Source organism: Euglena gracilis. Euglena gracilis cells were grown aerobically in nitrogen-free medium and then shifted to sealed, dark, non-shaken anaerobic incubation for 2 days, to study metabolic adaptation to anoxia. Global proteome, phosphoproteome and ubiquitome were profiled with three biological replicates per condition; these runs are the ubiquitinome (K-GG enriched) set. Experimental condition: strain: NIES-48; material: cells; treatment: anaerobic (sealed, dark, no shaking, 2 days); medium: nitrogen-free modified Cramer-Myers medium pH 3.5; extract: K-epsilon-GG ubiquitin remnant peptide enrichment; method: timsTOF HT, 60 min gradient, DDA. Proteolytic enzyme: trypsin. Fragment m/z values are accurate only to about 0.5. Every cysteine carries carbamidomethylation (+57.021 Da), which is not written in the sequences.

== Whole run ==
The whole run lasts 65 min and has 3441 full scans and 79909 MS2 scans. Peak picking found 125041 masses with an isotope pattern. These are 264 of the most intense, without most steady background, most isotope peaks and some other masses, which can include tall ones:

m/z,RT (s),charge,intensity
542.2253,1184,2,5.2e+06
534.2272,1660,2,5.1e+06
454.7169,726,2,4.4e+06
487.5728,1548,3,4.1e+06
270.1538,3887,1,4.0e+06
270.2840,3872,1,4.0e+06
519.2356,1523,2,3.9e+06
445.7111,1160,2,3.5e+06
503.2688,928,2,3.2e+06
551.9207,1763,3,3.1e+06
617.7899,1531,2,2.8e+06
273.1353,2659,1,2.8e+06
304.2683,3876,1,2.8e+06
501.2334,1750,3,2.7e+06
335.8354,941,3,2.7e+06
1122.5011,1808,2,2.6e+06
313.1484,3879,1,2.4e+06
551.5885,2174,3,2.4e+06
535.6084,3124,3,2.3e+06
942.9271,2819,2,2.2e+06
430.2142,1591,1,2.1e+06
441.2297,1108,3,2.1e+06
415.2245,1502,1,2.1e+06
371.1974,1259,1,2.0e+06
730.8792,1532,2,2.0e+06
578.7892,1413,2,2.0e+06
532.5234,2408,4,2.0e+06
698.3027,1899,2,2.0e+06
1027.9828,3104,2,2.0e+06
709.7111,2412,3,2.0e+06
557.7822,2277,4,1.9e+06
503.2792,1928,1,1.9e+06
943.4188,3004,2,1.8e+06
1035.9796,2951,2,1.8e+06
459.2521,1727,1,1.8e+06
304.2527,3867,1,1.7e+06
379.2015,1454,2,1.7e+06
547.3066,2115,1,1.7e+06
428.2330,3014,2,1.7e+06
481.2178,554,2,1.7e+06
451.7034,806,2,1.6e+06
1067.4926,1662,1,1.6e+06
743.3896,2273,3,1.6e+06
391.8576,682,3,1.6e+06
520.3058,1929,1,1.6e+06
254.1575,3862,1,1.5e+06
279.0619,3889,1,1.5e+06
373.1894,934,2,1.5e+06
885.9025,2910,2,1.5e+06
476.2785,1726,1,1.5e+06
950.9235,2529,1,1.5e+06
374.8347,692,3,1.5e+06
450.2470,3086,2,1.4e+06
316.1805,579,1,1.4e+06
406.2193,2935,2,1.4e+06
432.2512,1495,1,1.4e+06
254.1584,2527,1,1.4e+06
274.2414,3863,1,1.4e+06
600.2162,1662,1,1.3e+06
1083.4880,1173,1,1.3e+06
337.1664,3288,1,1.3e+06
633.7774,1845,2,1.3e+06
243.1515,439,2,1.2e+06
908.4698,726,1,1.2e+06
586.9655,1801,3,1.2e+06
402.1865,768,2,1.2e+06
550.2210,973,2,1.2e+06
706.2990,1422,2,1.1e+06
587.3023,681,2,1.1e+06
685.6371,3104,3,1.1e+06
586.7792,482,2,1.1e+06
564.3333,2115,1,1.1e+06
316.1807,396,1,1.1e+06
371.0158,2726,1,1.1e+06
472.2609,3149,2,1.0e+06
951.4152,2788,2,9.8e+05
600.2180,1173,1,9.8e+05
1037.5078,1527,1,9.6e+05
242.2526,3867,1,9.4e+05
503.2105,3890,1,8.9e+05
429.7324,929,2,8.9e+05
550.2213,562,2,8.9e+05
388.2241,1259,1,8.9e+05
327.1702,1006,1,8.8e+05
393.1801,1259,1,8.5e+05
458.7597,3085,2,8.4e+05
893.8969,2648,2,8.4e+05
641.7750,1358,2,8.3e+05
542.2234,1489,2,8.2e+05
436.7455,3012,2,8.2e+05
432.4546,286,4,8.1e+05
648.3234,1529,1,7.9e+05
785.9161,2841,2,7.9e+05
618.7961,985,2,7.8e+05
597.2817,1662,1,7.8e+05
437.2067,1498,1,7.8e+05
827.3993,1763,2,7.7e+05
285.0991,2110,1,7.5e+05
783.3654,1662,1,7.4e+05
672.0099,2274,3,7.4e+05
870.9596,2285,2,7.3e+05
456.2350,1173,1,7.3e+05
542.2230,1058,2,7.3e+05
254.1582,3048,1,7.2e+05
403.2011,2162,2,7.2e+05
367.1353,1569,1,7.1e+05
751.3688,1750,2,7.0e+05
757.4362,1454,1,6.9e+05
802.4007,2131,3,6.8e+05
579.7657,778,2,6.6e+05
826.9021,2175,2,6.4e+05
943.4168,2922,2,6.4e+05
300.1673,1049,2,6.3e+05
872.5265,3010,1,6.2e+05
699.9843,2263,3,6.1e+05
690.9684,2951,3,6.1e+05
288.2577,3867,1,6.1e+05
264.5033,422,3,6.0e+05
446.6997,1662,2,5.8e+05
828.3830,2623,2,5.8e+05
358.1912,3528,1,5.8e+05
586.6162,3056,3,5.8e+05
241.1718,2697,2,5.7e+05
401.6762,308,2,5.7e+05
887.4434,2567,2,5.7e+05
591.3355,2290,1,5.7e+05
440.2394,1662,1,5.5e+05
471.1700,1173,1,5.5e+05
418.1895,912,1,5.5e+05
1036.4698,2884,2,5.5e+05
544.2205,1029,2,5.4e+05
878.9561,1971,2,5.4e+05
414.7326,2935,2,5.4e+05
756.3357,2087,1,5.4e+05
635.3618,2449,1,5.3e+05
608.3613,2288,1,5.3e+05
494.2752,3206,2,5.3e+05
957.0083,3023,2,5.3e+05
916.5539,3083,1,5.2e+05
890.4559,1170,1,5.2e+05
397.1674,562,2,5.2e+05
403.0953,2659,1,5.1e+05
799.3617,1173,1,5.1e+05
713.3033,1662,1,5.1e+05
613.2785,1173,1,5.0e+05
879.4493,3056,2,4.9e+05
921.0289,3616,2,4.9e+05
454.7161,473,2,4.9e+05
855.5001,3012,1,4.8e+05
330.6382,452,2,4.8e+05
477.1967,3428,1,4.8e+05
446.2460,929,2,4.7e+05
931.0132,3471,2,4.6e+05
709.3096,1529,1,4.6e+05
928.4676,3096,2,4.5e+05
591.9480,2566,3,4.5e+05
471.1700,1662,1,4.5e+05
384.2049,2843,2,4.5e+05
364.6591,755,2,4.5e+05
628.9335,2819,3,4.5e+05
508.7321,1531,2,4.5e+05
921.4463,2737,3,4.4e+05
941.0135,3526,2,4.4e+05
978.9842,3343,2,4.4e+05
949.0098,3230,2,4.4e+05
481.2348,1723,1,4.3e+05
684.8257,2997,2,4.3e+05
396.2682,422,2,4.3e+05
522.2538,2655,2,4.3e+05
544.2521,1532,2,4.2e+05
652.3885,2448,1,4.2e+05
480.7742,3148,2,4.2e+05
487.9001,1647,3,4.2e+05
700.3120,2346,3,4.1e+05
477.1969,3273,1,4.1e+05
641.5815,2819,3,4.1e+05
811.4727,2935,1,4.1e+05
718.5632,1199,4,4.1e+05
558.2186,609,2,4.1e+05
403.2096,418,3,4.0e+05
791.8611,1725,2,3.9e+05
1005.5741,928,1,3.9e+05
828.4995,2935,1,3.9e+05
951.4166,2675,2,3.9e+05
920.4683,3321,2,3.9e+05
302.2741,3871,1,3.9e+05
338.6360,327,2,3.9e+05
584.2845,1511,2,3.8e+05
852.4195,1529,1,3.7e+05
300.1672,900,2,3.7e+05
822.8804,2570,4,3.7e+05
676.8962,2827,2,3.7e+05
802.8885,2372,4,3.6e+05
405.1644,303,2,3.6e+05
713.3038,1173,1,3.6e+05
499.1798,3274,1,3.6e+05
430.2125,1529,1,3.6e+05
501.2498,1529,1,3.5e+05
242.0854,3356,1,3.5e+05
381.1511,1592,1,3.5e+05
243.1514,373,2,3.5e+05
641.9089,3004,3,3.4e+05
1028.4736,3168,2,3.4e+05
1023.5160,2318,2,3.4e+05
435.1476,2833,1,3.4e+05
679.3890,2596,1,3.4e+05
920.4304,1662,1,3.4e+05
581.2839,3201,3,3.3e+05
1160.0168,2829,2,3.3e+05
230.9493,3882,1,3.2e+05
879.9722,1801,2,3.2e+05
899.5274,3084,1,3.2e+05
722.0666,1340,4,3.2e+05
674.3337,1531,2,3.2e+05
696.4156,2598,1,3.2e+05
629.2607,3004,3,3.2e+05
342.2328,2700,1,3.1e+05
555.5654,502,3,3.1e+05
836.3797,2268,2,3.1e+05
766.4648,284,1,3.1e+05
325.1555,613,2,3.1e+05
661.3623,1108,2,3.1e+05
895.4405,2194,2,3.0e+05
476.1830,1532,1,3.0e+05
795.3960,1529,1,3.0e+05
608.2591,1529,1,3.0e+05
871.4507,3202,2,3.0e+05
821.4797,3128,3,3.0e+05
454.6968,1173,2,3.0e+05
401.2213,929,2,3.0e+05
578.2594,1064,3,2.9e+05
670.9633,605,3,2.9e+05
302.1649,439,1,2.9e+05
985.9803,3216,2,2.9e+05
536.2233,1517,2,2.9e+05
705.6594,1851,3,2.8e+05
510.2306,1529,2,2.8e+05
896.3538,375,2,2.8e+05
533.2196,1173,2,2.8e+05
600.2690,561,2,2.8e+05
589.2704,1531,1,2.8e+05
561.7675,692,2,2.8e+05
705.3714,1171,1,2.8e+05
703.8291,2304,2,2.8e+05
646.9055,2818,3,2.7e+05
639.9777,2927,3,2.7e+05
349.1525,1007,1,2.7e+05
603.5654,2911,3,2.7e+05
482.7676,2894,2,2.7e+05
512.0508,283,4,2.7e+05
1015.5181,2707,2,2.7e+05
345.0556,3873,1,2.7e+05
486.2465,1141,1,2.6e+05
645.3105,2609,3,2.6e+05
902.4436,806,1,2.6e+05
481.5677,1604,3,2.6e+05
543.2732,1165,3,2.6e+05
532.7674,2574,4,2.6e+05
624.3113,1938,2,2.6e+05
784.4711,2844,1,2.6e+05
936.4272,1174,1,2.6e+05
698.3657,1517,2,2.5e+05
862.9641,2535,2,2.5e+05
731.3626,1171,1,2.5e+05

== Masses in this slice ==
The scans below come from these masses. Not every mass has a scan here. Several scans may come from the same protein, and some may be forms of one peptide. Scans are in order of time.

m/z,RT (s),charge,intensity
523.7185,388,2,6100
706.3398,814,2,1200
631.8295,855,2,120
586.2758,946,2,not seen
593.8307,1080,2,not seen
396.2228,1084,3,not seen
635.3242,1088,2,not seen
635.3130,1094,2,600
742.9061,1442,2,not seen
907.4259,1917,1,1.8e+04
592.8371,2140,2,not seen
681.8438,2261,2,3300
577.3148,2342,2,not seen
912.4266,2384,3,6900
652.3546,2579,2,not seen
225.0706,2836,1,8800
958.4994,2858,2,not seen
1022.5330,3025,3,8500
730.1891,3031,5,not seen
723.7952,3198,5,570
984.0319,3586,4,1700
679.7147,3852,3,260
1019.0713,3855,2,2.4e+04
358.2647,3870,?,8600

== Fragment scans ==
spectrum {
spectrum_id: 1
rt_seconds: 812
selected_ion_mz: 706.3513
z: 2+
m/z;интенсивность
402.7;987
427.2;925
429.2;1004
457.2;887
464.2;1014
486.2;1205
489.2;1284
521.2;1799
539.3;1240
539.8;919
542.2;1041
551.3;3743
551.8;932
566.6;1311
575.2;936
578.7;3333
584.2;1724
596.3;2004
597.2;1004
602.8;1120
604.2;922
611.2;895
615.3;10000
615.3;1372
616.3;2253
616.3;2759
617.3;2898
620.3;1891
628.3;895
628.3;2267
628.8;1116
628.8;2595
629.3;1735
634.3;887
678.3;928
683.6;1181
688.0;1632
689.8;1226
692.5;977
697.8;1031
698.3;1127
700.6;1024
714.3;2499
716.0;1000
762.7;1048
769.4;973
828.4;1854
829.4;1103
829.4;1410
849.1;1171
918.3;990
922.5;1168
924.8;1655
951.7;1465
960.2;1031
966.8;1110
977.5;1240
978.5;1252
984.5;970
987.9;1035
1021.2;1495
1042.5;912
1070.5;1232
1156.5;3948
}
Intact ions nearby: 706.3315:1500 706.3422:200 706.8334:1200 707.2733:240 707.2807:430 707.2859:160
Interpreted peaks:
y5 615.3
y6 714.3
y7 828.4
y8++ 464.2
y9 984.5
y10++ 521.2
y11 1156.5
y11++ 578.7
y12++ 628.3
b7 584.2
b8 698.3
a6 457.2
y7 iso1 829.4
Peptide matches: {"GVVDGGVNVPHSM(+15.99)K": "high, 99%"}

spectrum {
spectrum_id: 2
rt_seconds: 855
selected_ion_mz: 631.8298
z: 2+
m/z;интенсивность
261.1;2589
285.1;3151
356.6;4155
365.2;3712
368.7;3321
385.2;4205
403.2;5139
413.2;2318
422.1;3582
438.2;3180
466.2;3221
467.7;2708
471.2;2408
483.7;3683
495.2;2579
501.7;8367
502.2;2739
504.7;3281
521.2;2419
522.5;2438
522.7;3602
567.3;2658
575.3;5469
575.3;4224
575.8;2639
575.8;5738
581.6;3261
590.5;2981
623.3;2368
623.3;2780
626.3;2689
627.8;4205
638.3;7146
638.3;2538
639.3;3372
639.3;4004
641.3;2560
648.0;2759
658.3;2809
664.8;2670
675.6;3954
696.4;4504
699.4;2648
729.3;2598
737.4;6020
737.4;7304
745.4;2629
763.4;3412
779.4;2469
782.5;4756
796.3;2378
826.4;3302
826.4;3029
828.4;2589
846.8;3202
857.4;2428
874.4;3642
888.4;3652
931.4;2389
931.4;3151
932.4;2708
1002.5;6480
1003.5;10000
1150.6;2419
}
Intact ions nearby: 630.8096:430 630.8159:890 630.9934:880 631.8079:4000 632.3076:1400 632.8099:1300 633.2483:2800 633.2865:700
Interpreted peaks:
y3 438.2
y4 567.3
y5 638.3
y6 737.4
y7 874.4
y8 931.4
y8++ 466.2
y9 1002.5
y9++ 501.7
y10++ 575.3
b2 261.1
b7 696.4
b8++ 413.2
y7-NH3 857.4
Peptide matches: {"IFAGHVAEYQK": "high, 99%"}

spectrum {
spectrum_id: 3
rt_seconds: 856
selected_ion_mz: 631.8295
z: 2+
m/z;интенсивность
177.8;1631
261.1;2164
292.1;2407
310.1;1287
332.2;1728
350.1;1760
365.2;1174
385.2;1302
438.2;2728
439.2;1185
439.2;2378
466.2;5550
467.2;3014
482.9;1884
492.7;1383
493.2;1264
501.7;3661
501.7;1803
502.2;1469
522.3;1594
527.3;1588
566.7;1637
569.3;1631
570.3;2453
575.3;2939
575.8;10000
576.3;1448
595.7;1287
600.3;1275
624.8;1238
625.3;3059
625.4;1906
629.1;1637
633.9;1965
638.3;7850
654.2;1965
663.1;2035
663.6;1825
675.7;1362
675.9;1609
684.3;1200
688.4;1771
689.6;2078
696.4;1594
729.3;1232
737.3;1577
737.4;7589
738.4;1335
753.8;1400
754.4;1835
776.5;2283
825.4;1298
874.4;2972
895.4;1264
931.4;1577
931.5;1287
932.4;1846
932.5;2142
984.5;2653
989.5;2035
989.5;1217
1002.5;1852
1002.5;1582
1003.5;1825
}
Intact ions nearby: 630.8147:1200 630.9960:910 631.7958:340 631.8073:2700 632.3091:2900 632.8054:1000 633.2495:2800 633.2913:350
The same precursor as scan 2 and at about the same time. Shared peaks include that scan's y3, y5, y6, y7, y8, y8++, y9 and y9++.
Interpreted peaks:
y3 438.2
y5 638.3
y6 737.4
y7 874.4
y8 931.4
y8++ 466.2
y9 1002.5
y9++ 501.7
y10++ 575.8
b2 261.1
b3 332.2
b6 625.3
b7 696.4
b8 825.4
y9-H2O 984.5
y6 iso1 738.4
Peptide matches: {"IFAGHVAEYQK": "high, 99%"}

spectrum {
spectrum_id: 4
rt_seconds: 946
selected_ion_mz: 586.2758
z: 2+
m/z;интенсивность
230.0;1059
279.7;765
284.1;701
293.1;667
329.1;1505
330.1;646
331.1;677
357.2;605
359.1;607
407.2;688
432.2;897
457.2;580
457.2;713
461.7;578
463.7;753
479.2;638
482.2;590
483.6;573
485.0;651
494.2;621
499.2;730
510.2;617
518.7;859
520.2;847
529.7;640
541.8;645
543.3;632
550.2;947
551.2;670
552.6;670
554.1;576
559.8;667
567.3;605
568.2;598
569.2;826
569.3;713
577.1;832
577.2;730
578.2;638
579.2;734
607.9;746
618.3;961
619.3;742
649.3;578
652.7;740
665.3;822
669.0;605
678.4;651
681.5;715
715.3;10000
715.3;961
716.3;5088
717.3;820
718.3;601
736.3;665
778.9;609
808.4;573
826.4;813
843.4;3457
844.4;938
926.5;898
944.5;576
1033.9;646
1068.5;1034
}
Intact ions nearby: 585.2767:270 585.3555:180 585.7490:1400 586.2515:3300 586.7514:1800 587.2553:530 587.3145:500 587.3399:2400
Interpreted peaks:
y3 432.2
y4 618.3
y5 715.3
y6 843.4
b2 230.0
b3 329.1
b4 457.2
y6-NH3 826.4
y8-H2O++ 520.2
precursor-H2O++ 577.1
y6 iso1 844.4
Peptide matches: {"NDVQPWQER": "high, 99%"}

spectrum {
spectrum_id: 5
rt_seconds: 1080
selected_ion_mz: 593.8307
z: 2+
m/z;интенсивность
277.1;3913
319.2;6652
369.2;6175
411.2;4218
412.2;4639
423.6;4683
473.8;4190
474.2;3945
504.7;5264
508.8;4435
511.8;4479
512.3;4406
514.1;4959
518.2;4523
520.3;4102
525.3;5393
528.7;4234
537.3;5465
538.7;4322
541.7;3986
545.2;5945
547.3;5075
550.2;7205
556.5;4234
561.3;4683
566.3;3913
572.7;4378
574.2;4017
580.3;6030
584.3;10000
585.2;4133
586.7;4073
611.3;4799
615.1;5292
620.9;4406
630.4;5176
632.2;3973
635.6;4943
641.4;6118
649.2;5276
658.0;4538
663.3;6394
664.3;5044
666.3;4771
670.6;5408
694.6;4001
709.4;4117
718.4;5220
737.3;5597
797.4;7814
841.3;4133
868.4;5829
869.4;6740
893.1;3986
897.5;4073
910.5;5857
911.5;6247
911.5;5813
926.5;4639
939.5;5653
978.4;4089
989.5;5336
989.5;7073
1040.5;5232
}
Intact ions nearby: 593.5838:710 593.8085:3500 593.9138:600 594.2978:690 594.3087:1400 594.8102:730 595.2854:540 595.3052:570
Interpreted peaks:
y3 319.2
y6 584.3
y9 910.5
b2 277.1
b8 868.4
b9 939.5
b10 1040.5
y8 or b7 797.4
y6 iso1 585.2
Peptide matches: {"FELGRPPAATK": "high, 99%"}

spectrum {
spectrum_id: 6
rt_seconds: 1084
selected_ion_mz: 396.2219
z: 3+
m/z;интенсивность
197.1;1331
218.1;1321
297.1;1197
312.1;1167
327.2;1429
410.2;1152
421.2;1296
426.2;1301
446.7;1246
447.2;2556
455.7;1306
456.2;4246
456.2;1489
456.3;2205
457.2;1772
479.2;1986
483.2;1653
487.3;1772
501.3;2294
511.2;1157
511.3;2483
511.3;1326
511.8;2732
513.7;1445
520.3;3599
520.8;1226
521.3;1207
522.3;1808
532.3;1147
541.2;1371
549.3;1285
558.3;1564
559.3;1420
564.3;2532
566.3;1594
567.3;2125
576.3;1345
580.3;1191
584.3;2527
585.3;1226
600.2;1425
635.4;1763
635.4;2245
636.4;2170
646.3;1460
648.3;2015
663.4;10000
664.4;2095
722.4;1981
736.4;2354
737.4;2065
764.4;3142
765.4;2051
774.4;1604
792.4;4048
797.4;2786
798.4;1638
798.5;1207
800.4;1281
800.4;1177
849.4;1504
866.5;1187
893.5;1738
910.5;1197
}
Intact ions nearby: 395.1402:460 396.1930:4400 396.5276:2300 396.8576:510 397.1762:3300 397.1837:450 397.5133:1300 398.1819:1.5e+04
Interpreted peaks:
y5 487.3
y6 584.3
y9 910.5
y9++ 456.2
y10++ 520.3
b4 447.2
y8 or b7 797.4
y6 iso1 585.3
Peptide matches: {"FELGRPPAATK": "high, 99%"}

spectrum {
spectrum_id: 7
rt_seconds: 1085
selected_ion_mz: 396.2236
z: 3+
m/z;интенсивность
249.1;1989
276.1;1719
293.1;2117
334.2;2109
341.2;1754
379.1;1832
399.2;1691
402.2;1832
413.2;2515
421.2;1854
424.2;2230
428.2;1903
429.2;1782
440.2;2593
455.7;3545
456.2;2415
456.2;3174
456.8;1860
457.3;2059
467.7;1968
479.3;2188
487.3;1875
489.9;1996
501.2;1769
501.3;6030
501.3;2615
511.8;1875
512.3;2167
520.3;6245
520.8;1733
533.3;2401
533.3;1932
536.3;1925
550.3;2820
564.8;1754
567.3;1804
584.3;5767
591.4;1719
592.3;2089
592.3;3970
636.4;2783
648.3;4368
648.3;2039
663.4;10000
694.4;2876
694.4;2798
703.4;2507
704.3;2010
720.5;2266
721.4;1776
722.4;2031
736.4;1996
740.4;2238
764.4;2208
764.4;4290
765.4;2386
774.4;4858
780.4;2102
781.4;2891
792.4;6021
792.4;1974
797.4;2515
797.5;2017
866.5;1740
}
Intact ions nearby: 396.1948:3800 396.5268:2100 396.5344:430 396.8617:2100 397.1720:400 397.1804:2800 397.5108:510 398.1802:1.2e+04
Same precursor as scan 6 and at about the same time. Shared peaks include that scan's y5, y6, y9++ and y10++.
Interpreted peaks:
y5 487.3
y6 584.3
y7 740.4
y9++ 455.7
y10++ 520.3
a2 249.1
y8++ or b7++ 399.2
y8 or b7 797.4
Peptide matches: {"FELGRPPAATK": "high, 99%"}

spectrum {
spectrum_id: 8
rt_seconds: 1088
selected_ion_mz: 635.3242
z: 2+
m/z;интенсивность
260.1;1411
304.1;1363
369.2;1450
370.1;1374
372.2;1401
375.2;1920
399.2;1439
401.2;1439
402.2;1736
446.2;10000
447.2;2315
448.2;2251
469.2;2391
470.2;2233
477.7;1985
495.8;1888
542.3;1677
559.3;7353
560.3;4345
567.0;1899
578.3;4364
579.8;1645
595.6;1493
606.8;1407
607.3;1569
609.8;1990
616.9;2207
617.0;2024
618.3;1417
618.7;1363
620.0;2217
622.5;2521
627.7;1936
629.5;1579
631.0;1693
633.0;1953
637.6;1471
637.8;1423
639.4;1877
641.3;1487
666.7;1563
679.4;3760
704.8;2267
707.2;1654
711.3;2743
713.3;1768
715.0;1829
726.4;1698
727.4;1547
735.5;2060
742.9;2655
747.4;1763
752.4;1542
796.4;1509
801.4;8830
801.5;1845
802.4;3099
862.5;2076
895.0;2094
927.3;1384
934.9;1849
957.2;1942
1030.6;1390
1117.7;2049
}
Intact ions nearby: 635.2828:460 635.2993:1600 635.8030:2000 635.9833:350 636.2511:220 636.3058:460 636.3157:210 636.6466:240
Interpreted peaks:
y2 304.1
y3 375.2
y4 446.2
y5 559.3
y6 801.4
y6++ 401.2
y9++ 579.8
b3 370.1
b4 469.2
b5 711.3
y5-NH3 542.3
y4 iso1 447.2
Peptide matches: {"(-17.03)-QEEVK(+114.04)IAAER": "high, 99%"}

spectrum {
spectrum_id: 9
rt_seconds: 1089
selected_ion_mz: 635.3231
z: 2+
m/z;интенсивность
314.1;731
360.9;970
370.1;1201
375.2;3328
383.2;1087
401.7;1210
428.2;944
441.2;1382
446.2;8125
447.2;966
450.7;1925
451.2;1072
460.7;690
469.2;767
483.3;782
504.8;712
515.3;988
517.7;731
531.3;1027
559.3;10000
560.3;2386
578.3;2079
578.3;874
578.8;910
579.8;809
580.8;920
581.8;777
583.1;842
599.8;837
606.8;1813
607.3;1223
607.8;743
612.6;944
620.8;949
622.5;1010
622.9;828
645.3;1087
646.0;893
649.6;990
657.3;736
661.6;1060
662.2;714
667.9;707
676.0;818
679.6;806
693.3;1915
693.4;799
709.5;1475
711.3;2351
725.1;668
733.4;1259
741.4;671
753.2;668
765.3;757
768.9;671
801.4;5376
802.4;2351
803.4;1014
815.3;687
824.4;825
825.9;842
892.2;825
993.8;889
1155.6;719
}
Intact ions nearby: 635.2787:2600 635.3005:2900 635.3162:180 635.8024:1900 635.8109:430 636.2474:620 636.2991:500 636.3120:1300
The same precursor as scan 8 and at about the same time. Shared peaks include that scan's b3, b4, b5, y3, y4, y5 and y6.
Interpreted peaks:
y3 375.2
y4 446.2
y5 559.3
y6 801.4
y7++ 450.7
y8++ 515.3
b3 370.1
b4 469.2
b5 711.3
b6 824.4
y4-H2O 428.2
b5-H2O 693.3
a4 441.2
y4 iso1 447.2
y5 iso1 560.3
y6 iso1 802.4
Peptide matches: {"(-17.03)-QEEVK(+114.04)IAAER": "high, 99%"}

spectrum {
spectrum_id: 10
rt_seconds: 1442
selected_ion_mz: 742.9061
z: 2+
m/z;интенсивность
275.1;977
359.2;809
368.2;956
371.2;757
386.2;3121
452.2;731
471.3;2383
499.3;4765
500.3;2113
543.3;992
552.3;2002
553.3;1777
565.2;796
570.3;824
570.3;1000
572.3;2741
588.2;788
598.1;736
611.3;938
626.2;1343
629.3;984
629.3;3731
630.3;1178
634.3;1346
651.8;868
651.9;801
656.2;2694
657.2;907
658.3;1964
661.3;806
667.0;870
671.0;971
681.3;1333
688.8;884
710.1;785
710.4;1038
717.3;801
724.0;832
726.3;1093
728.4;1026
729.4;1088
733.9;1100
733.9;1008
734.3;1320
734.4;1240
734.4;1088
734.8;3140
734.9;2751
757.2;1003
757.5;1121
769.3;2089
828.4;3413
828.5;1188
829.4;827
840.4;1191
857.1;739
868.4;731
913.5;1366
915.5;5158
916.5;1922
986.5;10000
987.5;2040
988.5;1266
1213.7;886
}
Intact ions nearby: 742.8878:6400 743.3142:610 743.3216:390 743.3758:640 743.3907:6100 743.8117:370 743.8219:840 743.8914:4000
Interpreted peaks:
y6 572.3
y7 629.3
y8 757.5
y9 828.4
y10 915.5
y11 986.5
y13 1213.7
b4 386.2
b5 499.3
b6 570.3
b8 728.4
b10 913.5
y7-H2O 611.3
b4-H2O 368.2
b6-H2O 552.3
b8-H2O 710.4
a5 471.3
precursor-H2O++ 733.9
precursor-NH3++ 734.8
b5 iso1 500.3
y7 iso1 630.3
y10 iso1 916.5
y11 iso1 987.5
Peptide matches: {"LGTNIASAQGPTGLGK": "high, 99%"}

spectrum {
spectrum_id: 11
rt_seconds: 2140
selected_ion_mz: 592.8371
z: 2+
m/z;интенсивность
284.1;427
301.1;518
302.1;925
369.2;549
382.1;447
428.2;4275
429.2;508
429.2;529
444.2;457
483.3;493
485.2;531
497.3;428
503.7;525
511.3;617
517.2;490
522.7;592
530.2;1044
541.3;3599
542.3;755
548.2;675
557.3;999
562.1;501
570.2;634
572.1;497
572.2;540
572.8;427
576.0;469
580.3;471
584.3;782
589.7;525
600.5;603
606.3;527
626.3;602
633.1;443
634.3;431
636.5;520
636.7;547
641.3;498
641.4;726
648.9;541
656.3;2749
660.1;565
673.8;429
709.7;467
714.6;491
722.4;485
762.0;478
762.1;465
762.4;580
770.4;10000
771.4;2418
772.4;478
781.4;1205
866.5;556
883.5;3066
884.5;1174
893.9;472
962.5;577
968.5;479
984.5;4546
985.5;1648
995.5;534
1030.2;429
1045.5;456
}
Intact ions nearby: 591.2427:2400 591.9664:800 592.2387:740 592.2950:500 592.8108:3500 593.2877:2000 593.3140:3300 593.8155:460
Interpreted peaks:
y4 428.2
y5 541.3
y6 656.3
y7 770.4
y8 883.5
y9 984.5
b3 302.1
y8-NH3 866.5
b3-H2O 284.1
b5-H2O 511.3
b6-H2O 626.3
y4 iso1 429.2
y5 iso1 542.3
y7 iso1 771.4
y8 iso1 884.5
y9 iso1 985.5
Peptide matches: {"SLTINDLPVGR": "high, 99%"}

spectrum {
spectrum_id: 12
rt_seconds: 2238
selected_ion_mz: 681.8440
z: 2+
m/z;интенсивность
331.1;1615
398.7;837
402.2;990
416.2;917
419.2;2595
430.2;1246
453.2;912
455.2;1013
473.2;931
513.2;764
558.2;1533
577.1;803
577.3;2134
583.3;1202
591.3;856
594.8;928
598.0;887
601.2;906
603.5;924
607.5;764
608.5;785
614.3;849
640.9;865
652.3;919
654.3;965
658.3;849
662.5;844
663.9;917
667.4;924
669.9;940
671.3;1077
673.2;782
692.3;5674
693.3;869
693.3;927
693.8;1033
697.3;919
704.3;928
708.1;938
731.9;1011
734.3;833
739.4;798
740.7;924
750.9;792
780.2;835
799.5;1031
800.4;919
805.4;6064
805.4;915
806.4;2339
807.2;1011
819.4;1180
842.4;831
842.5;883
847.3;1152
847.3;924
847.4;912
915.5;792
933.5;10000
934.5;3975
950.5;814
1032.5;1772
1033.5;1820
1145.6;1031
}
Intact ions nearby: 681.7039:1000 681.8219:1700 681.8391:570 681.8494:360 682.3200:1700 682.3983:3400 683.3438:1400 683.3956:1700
Interpreted peaks:
y3 419.2
y5 577.3
y6 692.3
y7 805.4
y8 933.5
y9 1032.5
y10 1145.6
b3 331.1
b4 430.2
b5 558.2
b6 671.3
y8-H2O 915.5
b6-NH3 654.3
a4 or y3-NH3 402.2
y6 iso1 693.3
y8 iso1 934.5
Peptide matches: {"GCIVQIDGTPFR": "high, 99%"}

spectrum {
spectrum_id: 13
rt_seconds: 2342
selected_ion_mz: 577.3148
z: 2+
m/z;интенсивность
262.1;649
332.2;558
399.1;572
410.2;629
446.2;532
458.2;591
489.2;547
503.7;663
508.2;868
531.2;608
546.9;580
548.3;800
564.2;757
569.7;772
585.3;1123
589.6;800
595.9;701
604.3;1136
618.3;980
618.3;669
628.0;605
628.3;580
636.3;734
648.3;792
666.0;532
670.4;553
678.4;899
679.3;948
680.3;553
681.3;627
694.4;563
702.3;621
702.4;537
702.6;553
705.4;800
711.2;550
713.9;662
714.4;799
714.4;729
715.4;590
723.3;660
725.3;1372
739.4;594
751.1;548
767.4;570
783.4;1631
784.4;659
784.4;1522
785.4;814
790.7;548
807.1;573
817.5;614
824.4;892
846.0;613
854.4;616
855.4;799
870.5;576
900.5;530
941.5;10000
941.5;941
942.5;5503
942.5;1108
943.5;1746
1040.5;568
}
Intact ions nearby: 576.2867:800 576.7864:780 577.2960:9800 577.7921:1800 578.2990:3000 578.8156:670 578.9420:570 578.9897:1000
Interpreted peaks:
y2 262.1
y4 508.2
y5 636.3
y6 783.4
y7 854.4
y8 941.5
y9 1040.5
b6-H2O 628.3
y5-H2O or a6 618.3
y6 iso1 784.4
Peptide matches: {"LVSAFQFVDK": "high, 99%"}

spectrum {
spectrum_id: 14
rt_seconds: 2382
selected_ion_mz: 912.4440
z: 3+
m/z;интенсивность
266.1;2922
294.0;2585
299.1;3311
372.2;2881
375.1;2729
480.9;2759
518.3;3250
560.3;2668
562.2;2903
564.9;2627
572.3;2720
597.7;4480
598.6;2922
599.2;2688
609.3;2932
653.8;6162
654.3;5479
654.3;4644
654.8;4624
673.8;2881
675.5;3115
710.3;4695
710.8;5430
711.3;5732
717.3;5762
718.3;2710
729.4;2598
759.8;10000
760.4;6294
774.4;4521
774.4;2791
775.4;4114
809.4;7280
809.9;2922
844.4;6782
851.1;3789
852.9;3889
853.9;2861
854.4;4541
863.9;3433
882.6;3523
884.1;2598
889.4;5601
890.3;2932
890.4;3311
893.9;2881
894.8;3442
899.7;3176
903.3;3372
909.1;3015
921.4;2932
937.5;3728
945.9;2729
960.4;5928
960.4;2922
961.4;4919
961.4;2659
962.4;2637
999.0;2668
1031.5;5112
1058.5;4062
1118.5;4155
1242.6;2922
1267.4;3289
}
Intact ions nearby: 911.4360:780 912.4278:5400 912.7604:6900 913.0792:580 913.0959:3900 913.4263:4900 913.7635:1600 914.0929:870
Interpreted peaks: none
Peptide matches: unknown

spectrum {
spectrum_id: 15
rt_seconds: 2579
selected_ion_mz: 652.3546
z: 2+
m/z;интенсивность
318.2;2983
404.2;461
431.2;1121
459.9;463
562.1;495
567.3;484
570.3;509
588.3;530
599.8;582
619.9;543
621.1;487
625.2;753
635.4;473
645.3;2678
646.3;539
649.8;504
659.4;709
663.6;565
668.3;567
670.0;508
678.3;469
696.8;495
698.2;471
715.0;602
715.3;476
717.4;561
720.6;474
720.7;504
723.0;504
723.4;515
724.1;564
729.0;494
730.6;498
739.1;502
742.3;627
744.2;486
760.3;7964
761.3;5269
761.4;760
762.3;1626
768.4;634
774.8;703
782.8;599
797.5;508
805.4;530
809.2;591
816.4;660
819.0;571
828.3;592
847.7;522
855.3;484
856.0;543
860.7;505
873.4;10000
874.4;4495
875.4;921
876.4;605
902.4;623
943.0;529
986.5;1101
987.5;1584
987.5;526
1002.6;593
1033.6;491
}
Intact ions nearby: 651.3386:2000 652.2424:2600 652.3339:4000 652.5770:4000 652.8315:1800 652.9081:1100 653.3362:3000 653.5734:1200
Interpreted peaks:
y5 588.3
y6 645.3
y7 760.3
y8 873.4
y9 986.5
b3 318.2
b4 431.2
b6 659.4
b9 902.4
y5-H2O 570.3
y7-H2O 742.3
y6 iso1 646.3
y8 iso1 874.4
Peptide matches: {"GLFIIDGEGNIR": "high, 99%"}

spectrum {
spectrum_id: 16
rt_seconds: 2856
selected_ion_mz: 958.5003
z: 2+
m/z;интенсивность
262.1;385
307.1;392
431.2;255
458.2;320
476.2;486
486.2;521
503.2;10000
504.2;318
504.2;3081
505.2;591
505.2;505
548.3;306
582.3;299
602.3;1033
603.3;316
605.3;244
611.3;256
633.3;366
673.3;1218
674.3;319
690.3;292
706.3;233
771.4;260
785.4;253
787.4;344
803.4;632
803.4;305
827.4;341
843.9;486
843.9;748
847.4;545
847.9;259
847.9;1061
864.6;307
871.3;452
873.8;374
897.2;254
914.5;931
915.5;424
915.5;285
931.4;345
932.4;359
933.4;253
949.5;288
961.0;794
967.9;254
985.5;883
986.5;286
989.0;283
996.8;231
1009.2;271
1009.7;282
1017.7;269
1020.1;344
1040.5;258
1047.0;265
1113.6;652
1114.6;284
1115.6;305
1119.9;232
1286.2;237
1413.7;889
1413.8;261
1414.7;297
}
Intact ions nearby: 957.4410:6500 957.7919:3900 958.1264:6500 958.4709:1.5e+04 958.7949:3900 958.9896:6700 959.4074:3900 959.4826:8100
Interpreted peaks:
y2 307.1
y4 503.2
y5 602.3
y6 673.3
y8 914.5
y9 985.5
y10 1113.6
y14++ 771.4
b3 262.1
b5 504.2
b6 633.3
b7 690.3
b8 803.4
b9 931.4
b14 1413.7
b8-H2O 785.4
a5 476.2
a6 605.3
y16-H2O++ or y16-NH3++ 847.9
precursor-H2O++ 949.5
y5 iso1 603.3
y6 iso1 674.3
y8 iso1 915.5
y9 iso1 986.5
y10 iso1 1114.6
Peptide matches: {"GFGLEEGLQAQLAVPVCK": "high, 99%"}

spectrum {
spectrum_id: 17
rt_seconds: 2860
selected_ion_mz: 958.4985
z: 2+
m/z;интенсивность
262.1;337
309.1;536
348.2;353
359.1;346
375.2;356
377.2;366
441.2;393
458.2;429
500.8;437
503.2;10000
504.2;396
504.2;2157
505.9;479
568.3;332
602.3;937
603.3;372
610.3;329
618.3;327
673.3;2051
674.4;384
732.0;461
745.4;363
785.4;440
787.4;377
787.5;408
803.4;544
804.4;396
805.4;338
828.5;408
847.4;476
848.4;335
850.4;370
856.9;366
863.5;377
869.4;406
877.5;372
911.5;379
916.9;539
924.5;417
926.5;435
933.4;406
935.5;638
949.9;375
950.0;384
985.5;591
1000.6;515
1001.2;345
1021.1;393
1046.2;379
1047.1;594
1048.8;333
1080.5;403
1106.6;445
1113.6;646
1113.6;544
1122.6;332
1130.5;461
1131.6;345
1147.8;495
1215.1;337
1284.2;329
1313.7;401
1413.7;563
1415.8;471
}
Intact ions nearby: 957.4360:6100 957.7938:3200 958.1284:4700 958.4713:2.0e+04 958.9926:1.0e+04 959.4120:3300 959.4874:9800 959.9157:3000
The same precursor as scan 16 and at about the same time. The peaks in common include scan 16's b3, b5, b8, b14, y4, y5, y6 and y10.
Interpreted peaks:
y4 503.2
y5 602.3
y6 673.3
y10 1113.6
b3 262.1
b4 375.2
b5 504.2
b8 803.4
b11 1130.5
b14 1413.7
b8-H2O 785.4
y5 iso1 603.3
y6 iso1 674.4
b11 iso1 1131.6
Peptide matches: {"GFGLEEGLQAQLAVPVCK": "high, 99%"}

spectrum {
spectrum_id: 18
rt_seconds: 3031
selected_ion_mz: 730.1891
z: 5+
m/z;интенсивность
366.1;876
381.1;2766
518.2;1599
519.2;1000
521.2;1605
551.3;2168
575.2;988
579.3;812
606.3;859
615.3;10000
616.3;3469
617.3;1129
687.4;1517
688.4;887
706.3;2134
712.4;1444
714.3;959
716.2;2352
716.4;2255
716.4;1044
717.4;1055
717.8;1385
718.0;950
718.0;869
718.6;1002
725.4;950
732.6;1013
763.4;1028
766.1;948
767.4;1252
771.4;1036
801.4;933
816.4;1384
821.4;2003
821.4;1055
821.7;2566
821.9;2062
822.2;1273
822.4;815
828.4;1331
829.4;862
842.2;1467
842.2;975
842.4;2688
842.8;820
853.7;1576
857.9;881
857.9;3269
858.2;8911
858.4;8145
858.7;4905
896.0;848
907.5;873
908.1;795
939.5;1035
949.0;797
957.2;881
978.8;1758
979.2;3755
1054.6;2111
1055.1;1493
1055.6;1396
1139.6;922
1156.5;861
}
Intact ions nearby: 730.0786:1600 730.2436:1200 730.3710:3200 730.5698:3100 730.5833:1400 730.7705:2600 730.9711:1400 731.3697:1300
Against scan 1, the neutral mass is about 2235.22 Da heavier. Recurring here: that scan's y5, y6, y7 and y11.
Interpreted peaks:
y3 381.1
y4 518.2
y5 615.3
y6 714.3
y7 828.4
y11 1156.5
b3 366.1
b18++ 949.0
b20++ 1054.6
y5 iso1 616.3
y7 iso1 829.4
Peptide matches: {"AFM(+15.99)DTGLARVTTGARIFAVLKGVVDGGVNVPHSM(+15.99)K": "fairly high, 90%"}

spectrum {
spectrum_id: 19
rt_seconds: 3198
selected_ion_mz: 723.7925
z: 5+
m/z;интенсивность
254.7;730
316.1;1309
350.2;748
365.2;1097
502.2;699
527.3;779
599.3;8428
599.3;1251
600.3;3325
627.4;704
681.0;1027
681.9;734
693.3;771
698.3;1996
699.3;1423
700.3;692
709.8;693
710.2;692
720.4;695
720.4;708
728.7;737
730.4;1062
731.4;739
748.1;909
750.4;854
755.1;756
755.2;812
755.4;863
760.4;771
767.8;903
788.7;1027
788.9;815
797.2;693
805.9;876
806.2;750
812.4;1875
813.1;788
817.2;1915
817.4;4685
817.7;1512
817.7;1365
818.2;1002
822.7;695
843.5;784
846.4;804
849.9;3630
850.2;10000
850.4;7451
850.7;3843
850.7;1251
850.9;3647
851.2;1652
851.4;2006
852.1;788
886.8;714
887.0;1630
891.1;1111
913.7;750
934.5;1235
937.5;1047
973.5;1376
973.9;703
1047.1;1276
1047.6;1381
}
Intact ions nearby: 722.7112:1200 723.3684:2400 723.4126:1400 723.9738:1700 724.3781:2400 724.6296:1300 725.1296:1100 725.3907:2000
Interpreted peaks:
y3 365.2
y4 502.2
y5 599.3
y6 698.3
y7 812.4
b3 350.2
b20++ 1047.1
b29+++ 973.5
precursor-H2O^5 720.4
Peptide matches: {"AFMDTGLARVTTGARIFAVLKGVVDGGVNVPHSMK": "fairly high, 90%"}

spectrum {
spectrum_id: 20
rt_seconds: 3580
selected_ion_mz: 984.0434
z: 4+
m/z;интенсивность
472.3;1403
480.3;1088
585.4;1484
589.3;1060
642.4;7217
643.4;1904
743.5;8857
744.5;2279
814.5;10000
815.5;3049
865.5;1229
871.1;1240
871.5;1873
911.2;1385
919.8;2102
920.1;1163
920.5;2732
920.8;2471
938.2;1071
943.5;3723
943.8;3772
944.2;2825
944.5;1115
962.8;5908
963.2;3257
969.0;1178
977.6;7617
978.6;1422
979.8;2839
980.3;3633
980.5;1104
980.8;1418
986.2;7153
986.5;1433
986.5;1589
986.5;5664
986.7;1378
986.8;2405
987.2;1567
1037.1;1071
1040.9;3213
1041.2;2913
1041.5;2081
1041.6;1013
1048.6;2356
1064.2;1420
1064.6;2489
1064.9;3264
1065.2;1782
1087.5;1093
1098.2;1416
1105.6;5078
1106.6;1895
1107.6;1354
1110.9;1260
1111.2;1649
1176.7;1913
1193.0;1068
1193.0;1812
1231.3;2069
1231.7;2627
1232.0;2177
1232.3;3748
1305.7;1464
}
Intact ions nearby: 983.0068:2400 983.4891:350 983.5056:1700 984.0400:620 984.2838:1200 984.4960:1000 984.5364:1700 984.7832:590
Interpreted peaks:
y4 472.3
y5 585.4
y6 642.4
y7 743.5
y8 814.5
y9 977.6
y10 1048.6
y11 1105.6
y12 1176.7
y37+++ 1231.7
b28+++ 943.8
b29+++ 962.8
b30+++ 986.2
b10-H2O 920.5
b26++ or y13-H2O 1305.7
precursor-H2O++++ 979.8
y6 iso1 643.4
y7 iso1 744.5
y8 iso1 815.5
y11 iso1 1106.6
Peptide matches: {"IQGDVVLAAAYAHELPIHGAVVGLTNFAGAYATGLLLAR": "fairly high, 90%"}

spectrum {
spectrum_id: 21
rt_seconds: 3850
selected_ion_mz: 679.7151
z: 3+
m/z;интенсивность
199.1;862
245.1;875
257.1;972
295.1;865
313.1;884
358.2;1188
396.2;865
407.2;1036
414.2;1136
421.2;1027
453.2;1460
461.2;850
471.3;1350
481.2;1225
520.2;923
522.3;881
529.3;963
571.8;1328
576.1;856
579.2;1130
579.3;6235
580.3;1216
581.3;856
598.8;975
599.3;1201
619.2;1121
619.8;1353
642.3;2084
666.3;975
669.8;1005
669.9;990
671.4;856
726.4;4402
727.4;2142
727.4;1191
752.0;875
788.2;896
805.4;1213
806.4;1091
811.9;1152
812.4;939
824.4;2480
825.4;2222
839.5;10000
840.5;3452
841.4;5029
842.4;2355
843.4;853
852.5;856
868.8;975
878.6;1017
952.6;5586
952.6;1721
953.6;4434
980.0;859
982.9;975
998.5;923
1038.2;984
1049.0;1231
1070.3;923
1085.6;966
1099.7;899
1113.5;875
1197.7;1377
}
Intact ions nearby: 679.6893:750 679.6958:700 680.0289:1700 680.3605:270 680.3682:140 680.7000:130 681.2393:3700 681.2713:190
Interpreted peaks:
y4 522.3
y5 579.3
y6 726.4
y7 839.5
y8 952.6
y9 1099.7
y10++ 599.3
y14++ 811.9
y15++ 868.8
b8 841.4
b10 1085.6
b8-NH3 824.4
y5 iso1 580.3
y7 iso1 840.5
b8 iso1 842.4
Peptide matches: {"SITNPTLNPFIIFGYLVK": "high, 99%"}

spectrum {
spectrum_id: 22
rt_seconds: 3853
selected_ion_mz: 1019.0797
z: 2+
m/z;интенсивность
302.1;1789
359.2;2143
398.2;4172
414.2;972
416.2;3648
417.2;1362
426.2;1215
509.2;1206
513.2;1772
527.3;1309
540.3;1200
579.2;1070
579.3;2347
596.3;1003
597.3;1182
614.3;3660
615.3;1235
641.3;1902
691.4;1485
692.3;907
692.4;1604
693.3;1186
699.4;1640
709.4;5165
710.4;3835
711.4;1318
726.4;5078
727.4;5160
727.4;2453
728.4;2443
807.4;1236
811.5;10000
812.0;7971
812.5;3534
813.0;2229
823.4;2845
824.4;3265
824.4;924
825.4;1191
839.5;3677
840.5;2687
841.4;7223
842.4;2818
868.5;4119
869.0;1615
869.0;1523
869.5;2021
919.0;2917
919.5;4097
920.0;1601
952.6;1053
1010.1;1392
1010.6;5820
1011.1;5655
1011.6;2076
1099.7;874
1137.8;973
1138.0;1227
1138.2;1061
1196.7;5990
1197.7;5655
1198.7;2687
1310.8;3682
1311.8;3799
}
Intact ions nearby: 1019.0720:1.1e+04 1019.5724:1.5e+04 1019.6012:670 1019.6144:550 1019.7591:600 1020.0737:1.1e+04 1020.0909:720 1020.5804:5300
Same neutral mass as scan 21, in a different charge state and at about the same time. Shared peaks include that scan's b8, y5, y6, y7, y8, y9, y14++ and y15++.
Interpreted peaks:
y3 359.2
y5 579.3
y6 726.4
y7 839.5
y8 952.6
y9 1099.7
y10 1196.7
y11 1310.8
y14++ 811.5
y15++ 868.5
y16++ 919.5
b3 302.1
b4 416.2
b5 513.2
b6 614.3
b7 727.4
b8 841.4
b12 1311.8
b4-H2O 398.2
b6-H2O 596.3
b6-NH3 597.3
b7-H2O 709.4
b8-H2O 823.4
b8-NH3 824.4
a7 699.4
precursor-H2O++ 1010.1
precursor-NH3++ 1011.1
b4 iso1 417.2
b6 iso1 615.3
b8 iso1 842.4
y10 iso1 1197.7
Peptide matches: {"SITNPTLNPFIIFGYLVK": "high, 99%"}

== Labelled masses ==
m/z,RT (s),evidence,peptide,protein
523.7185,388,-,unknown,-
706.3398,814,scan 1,GVVDGGVNVPHSM(+15.99)K,60S large subunit ribosomal protein uL18 (A0A7L5NT06)
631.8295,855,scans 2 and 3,IFAGHVAEYQK,60S large subunit ribosomal protein uL18 (A0A7L5NT06)
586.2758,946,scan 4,NDVQPWQER,psbC
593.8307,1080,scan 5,FELGRPPAATK,40S ribosomal protein S8 (A0A7L5NU62)
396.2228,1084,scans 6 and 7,FELGRPPAATK,40S ribosomal protein S8 (A0A7L5NU62)
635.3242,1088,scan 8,(-17.03)-QEEVK(+114.04)IAAER,Paraflagellar rod protein PR40 (O81156)
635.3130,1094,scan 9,(-17.03)-QEEVK(+114.04)IAAER,Paraflagellar rod protein PR40 (O81156)
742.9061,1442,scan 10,LGTNIASAQGPTGLGK,psbC
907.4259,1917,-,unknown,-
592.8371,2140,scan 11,SLTINDLPVGR,prx3
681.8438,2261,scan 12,GCIVQIDGTPFR,40S ribosomal protein S8 (A0A7L5NU62)
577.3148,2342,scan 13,LVSAFQFVDK,prx3
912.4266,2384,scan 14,unknown,-
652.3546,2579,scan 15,GLFIIDGEGNIR,prx3
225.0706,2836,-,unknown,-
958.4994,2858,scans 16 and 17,GFGLEEGLQAQLAVPVCK,40S ribosomal protein S8 (A0A7L5NU62)
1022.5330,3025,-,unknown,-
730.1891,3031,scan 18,AFM(+15.99)DTGLARVTTGARIFAVLKGVVDGGVNVPHSM(+15.99)K,60S large subunit ribosomal protein uL18 (A0A7L5NT06)
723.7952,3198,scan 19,AFMDTGLARVTTGARIFAVLKGVVDGGVNVPHSMK,60S large subunit ribosomal protein uL18 (A0A7L5NT06)
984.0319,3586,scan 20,IQGDVVLAAAYAHELPIHGAVVGLTNFAGAYATGLLLAR,60S large subunit ribosomal protein uL18 (A0A7L5NT06)
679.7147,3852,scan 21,SITNPTLNPFIIFGYLVK,psbC
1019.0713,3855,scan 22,SITNPTLNPFIIFGYLVK,psbC
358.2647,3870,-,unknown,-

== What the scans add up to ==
- Scans 1, 2, 3, 18, 19 and 20: 4 peptides of 60S large subunit ribosomal protein uL18 (A0A7L5NT06, Euglena gracilis). These scans cover residues 68-106, 142-176 and 197-207 of its 260 residues.
- Scans 4, 10, 21 and 22: 3 peptides of Photosystem II CP43 reaction center protein (psbC, P05700, Euglena gracilis). These scans cover residues 186-203, 312-327 and 370-378 of its 461 residues.
- Scans 5, 6, 7, 12, 16 and 17: 3 peptides of 40S ribosomal protein S8 (A0A7L5NU62, Euglena gracilis). These scans cover residues 27-37, 101-112 and 248-265 of its 304 residues.
- Scans 11, 13 and 15: 3 peptides of thioredoxin-dependent peroxiredoxin (prx3, W8VTT0, Euglena gracilis). These scans cover residues 151-173 and 181-190 of its 223 residues.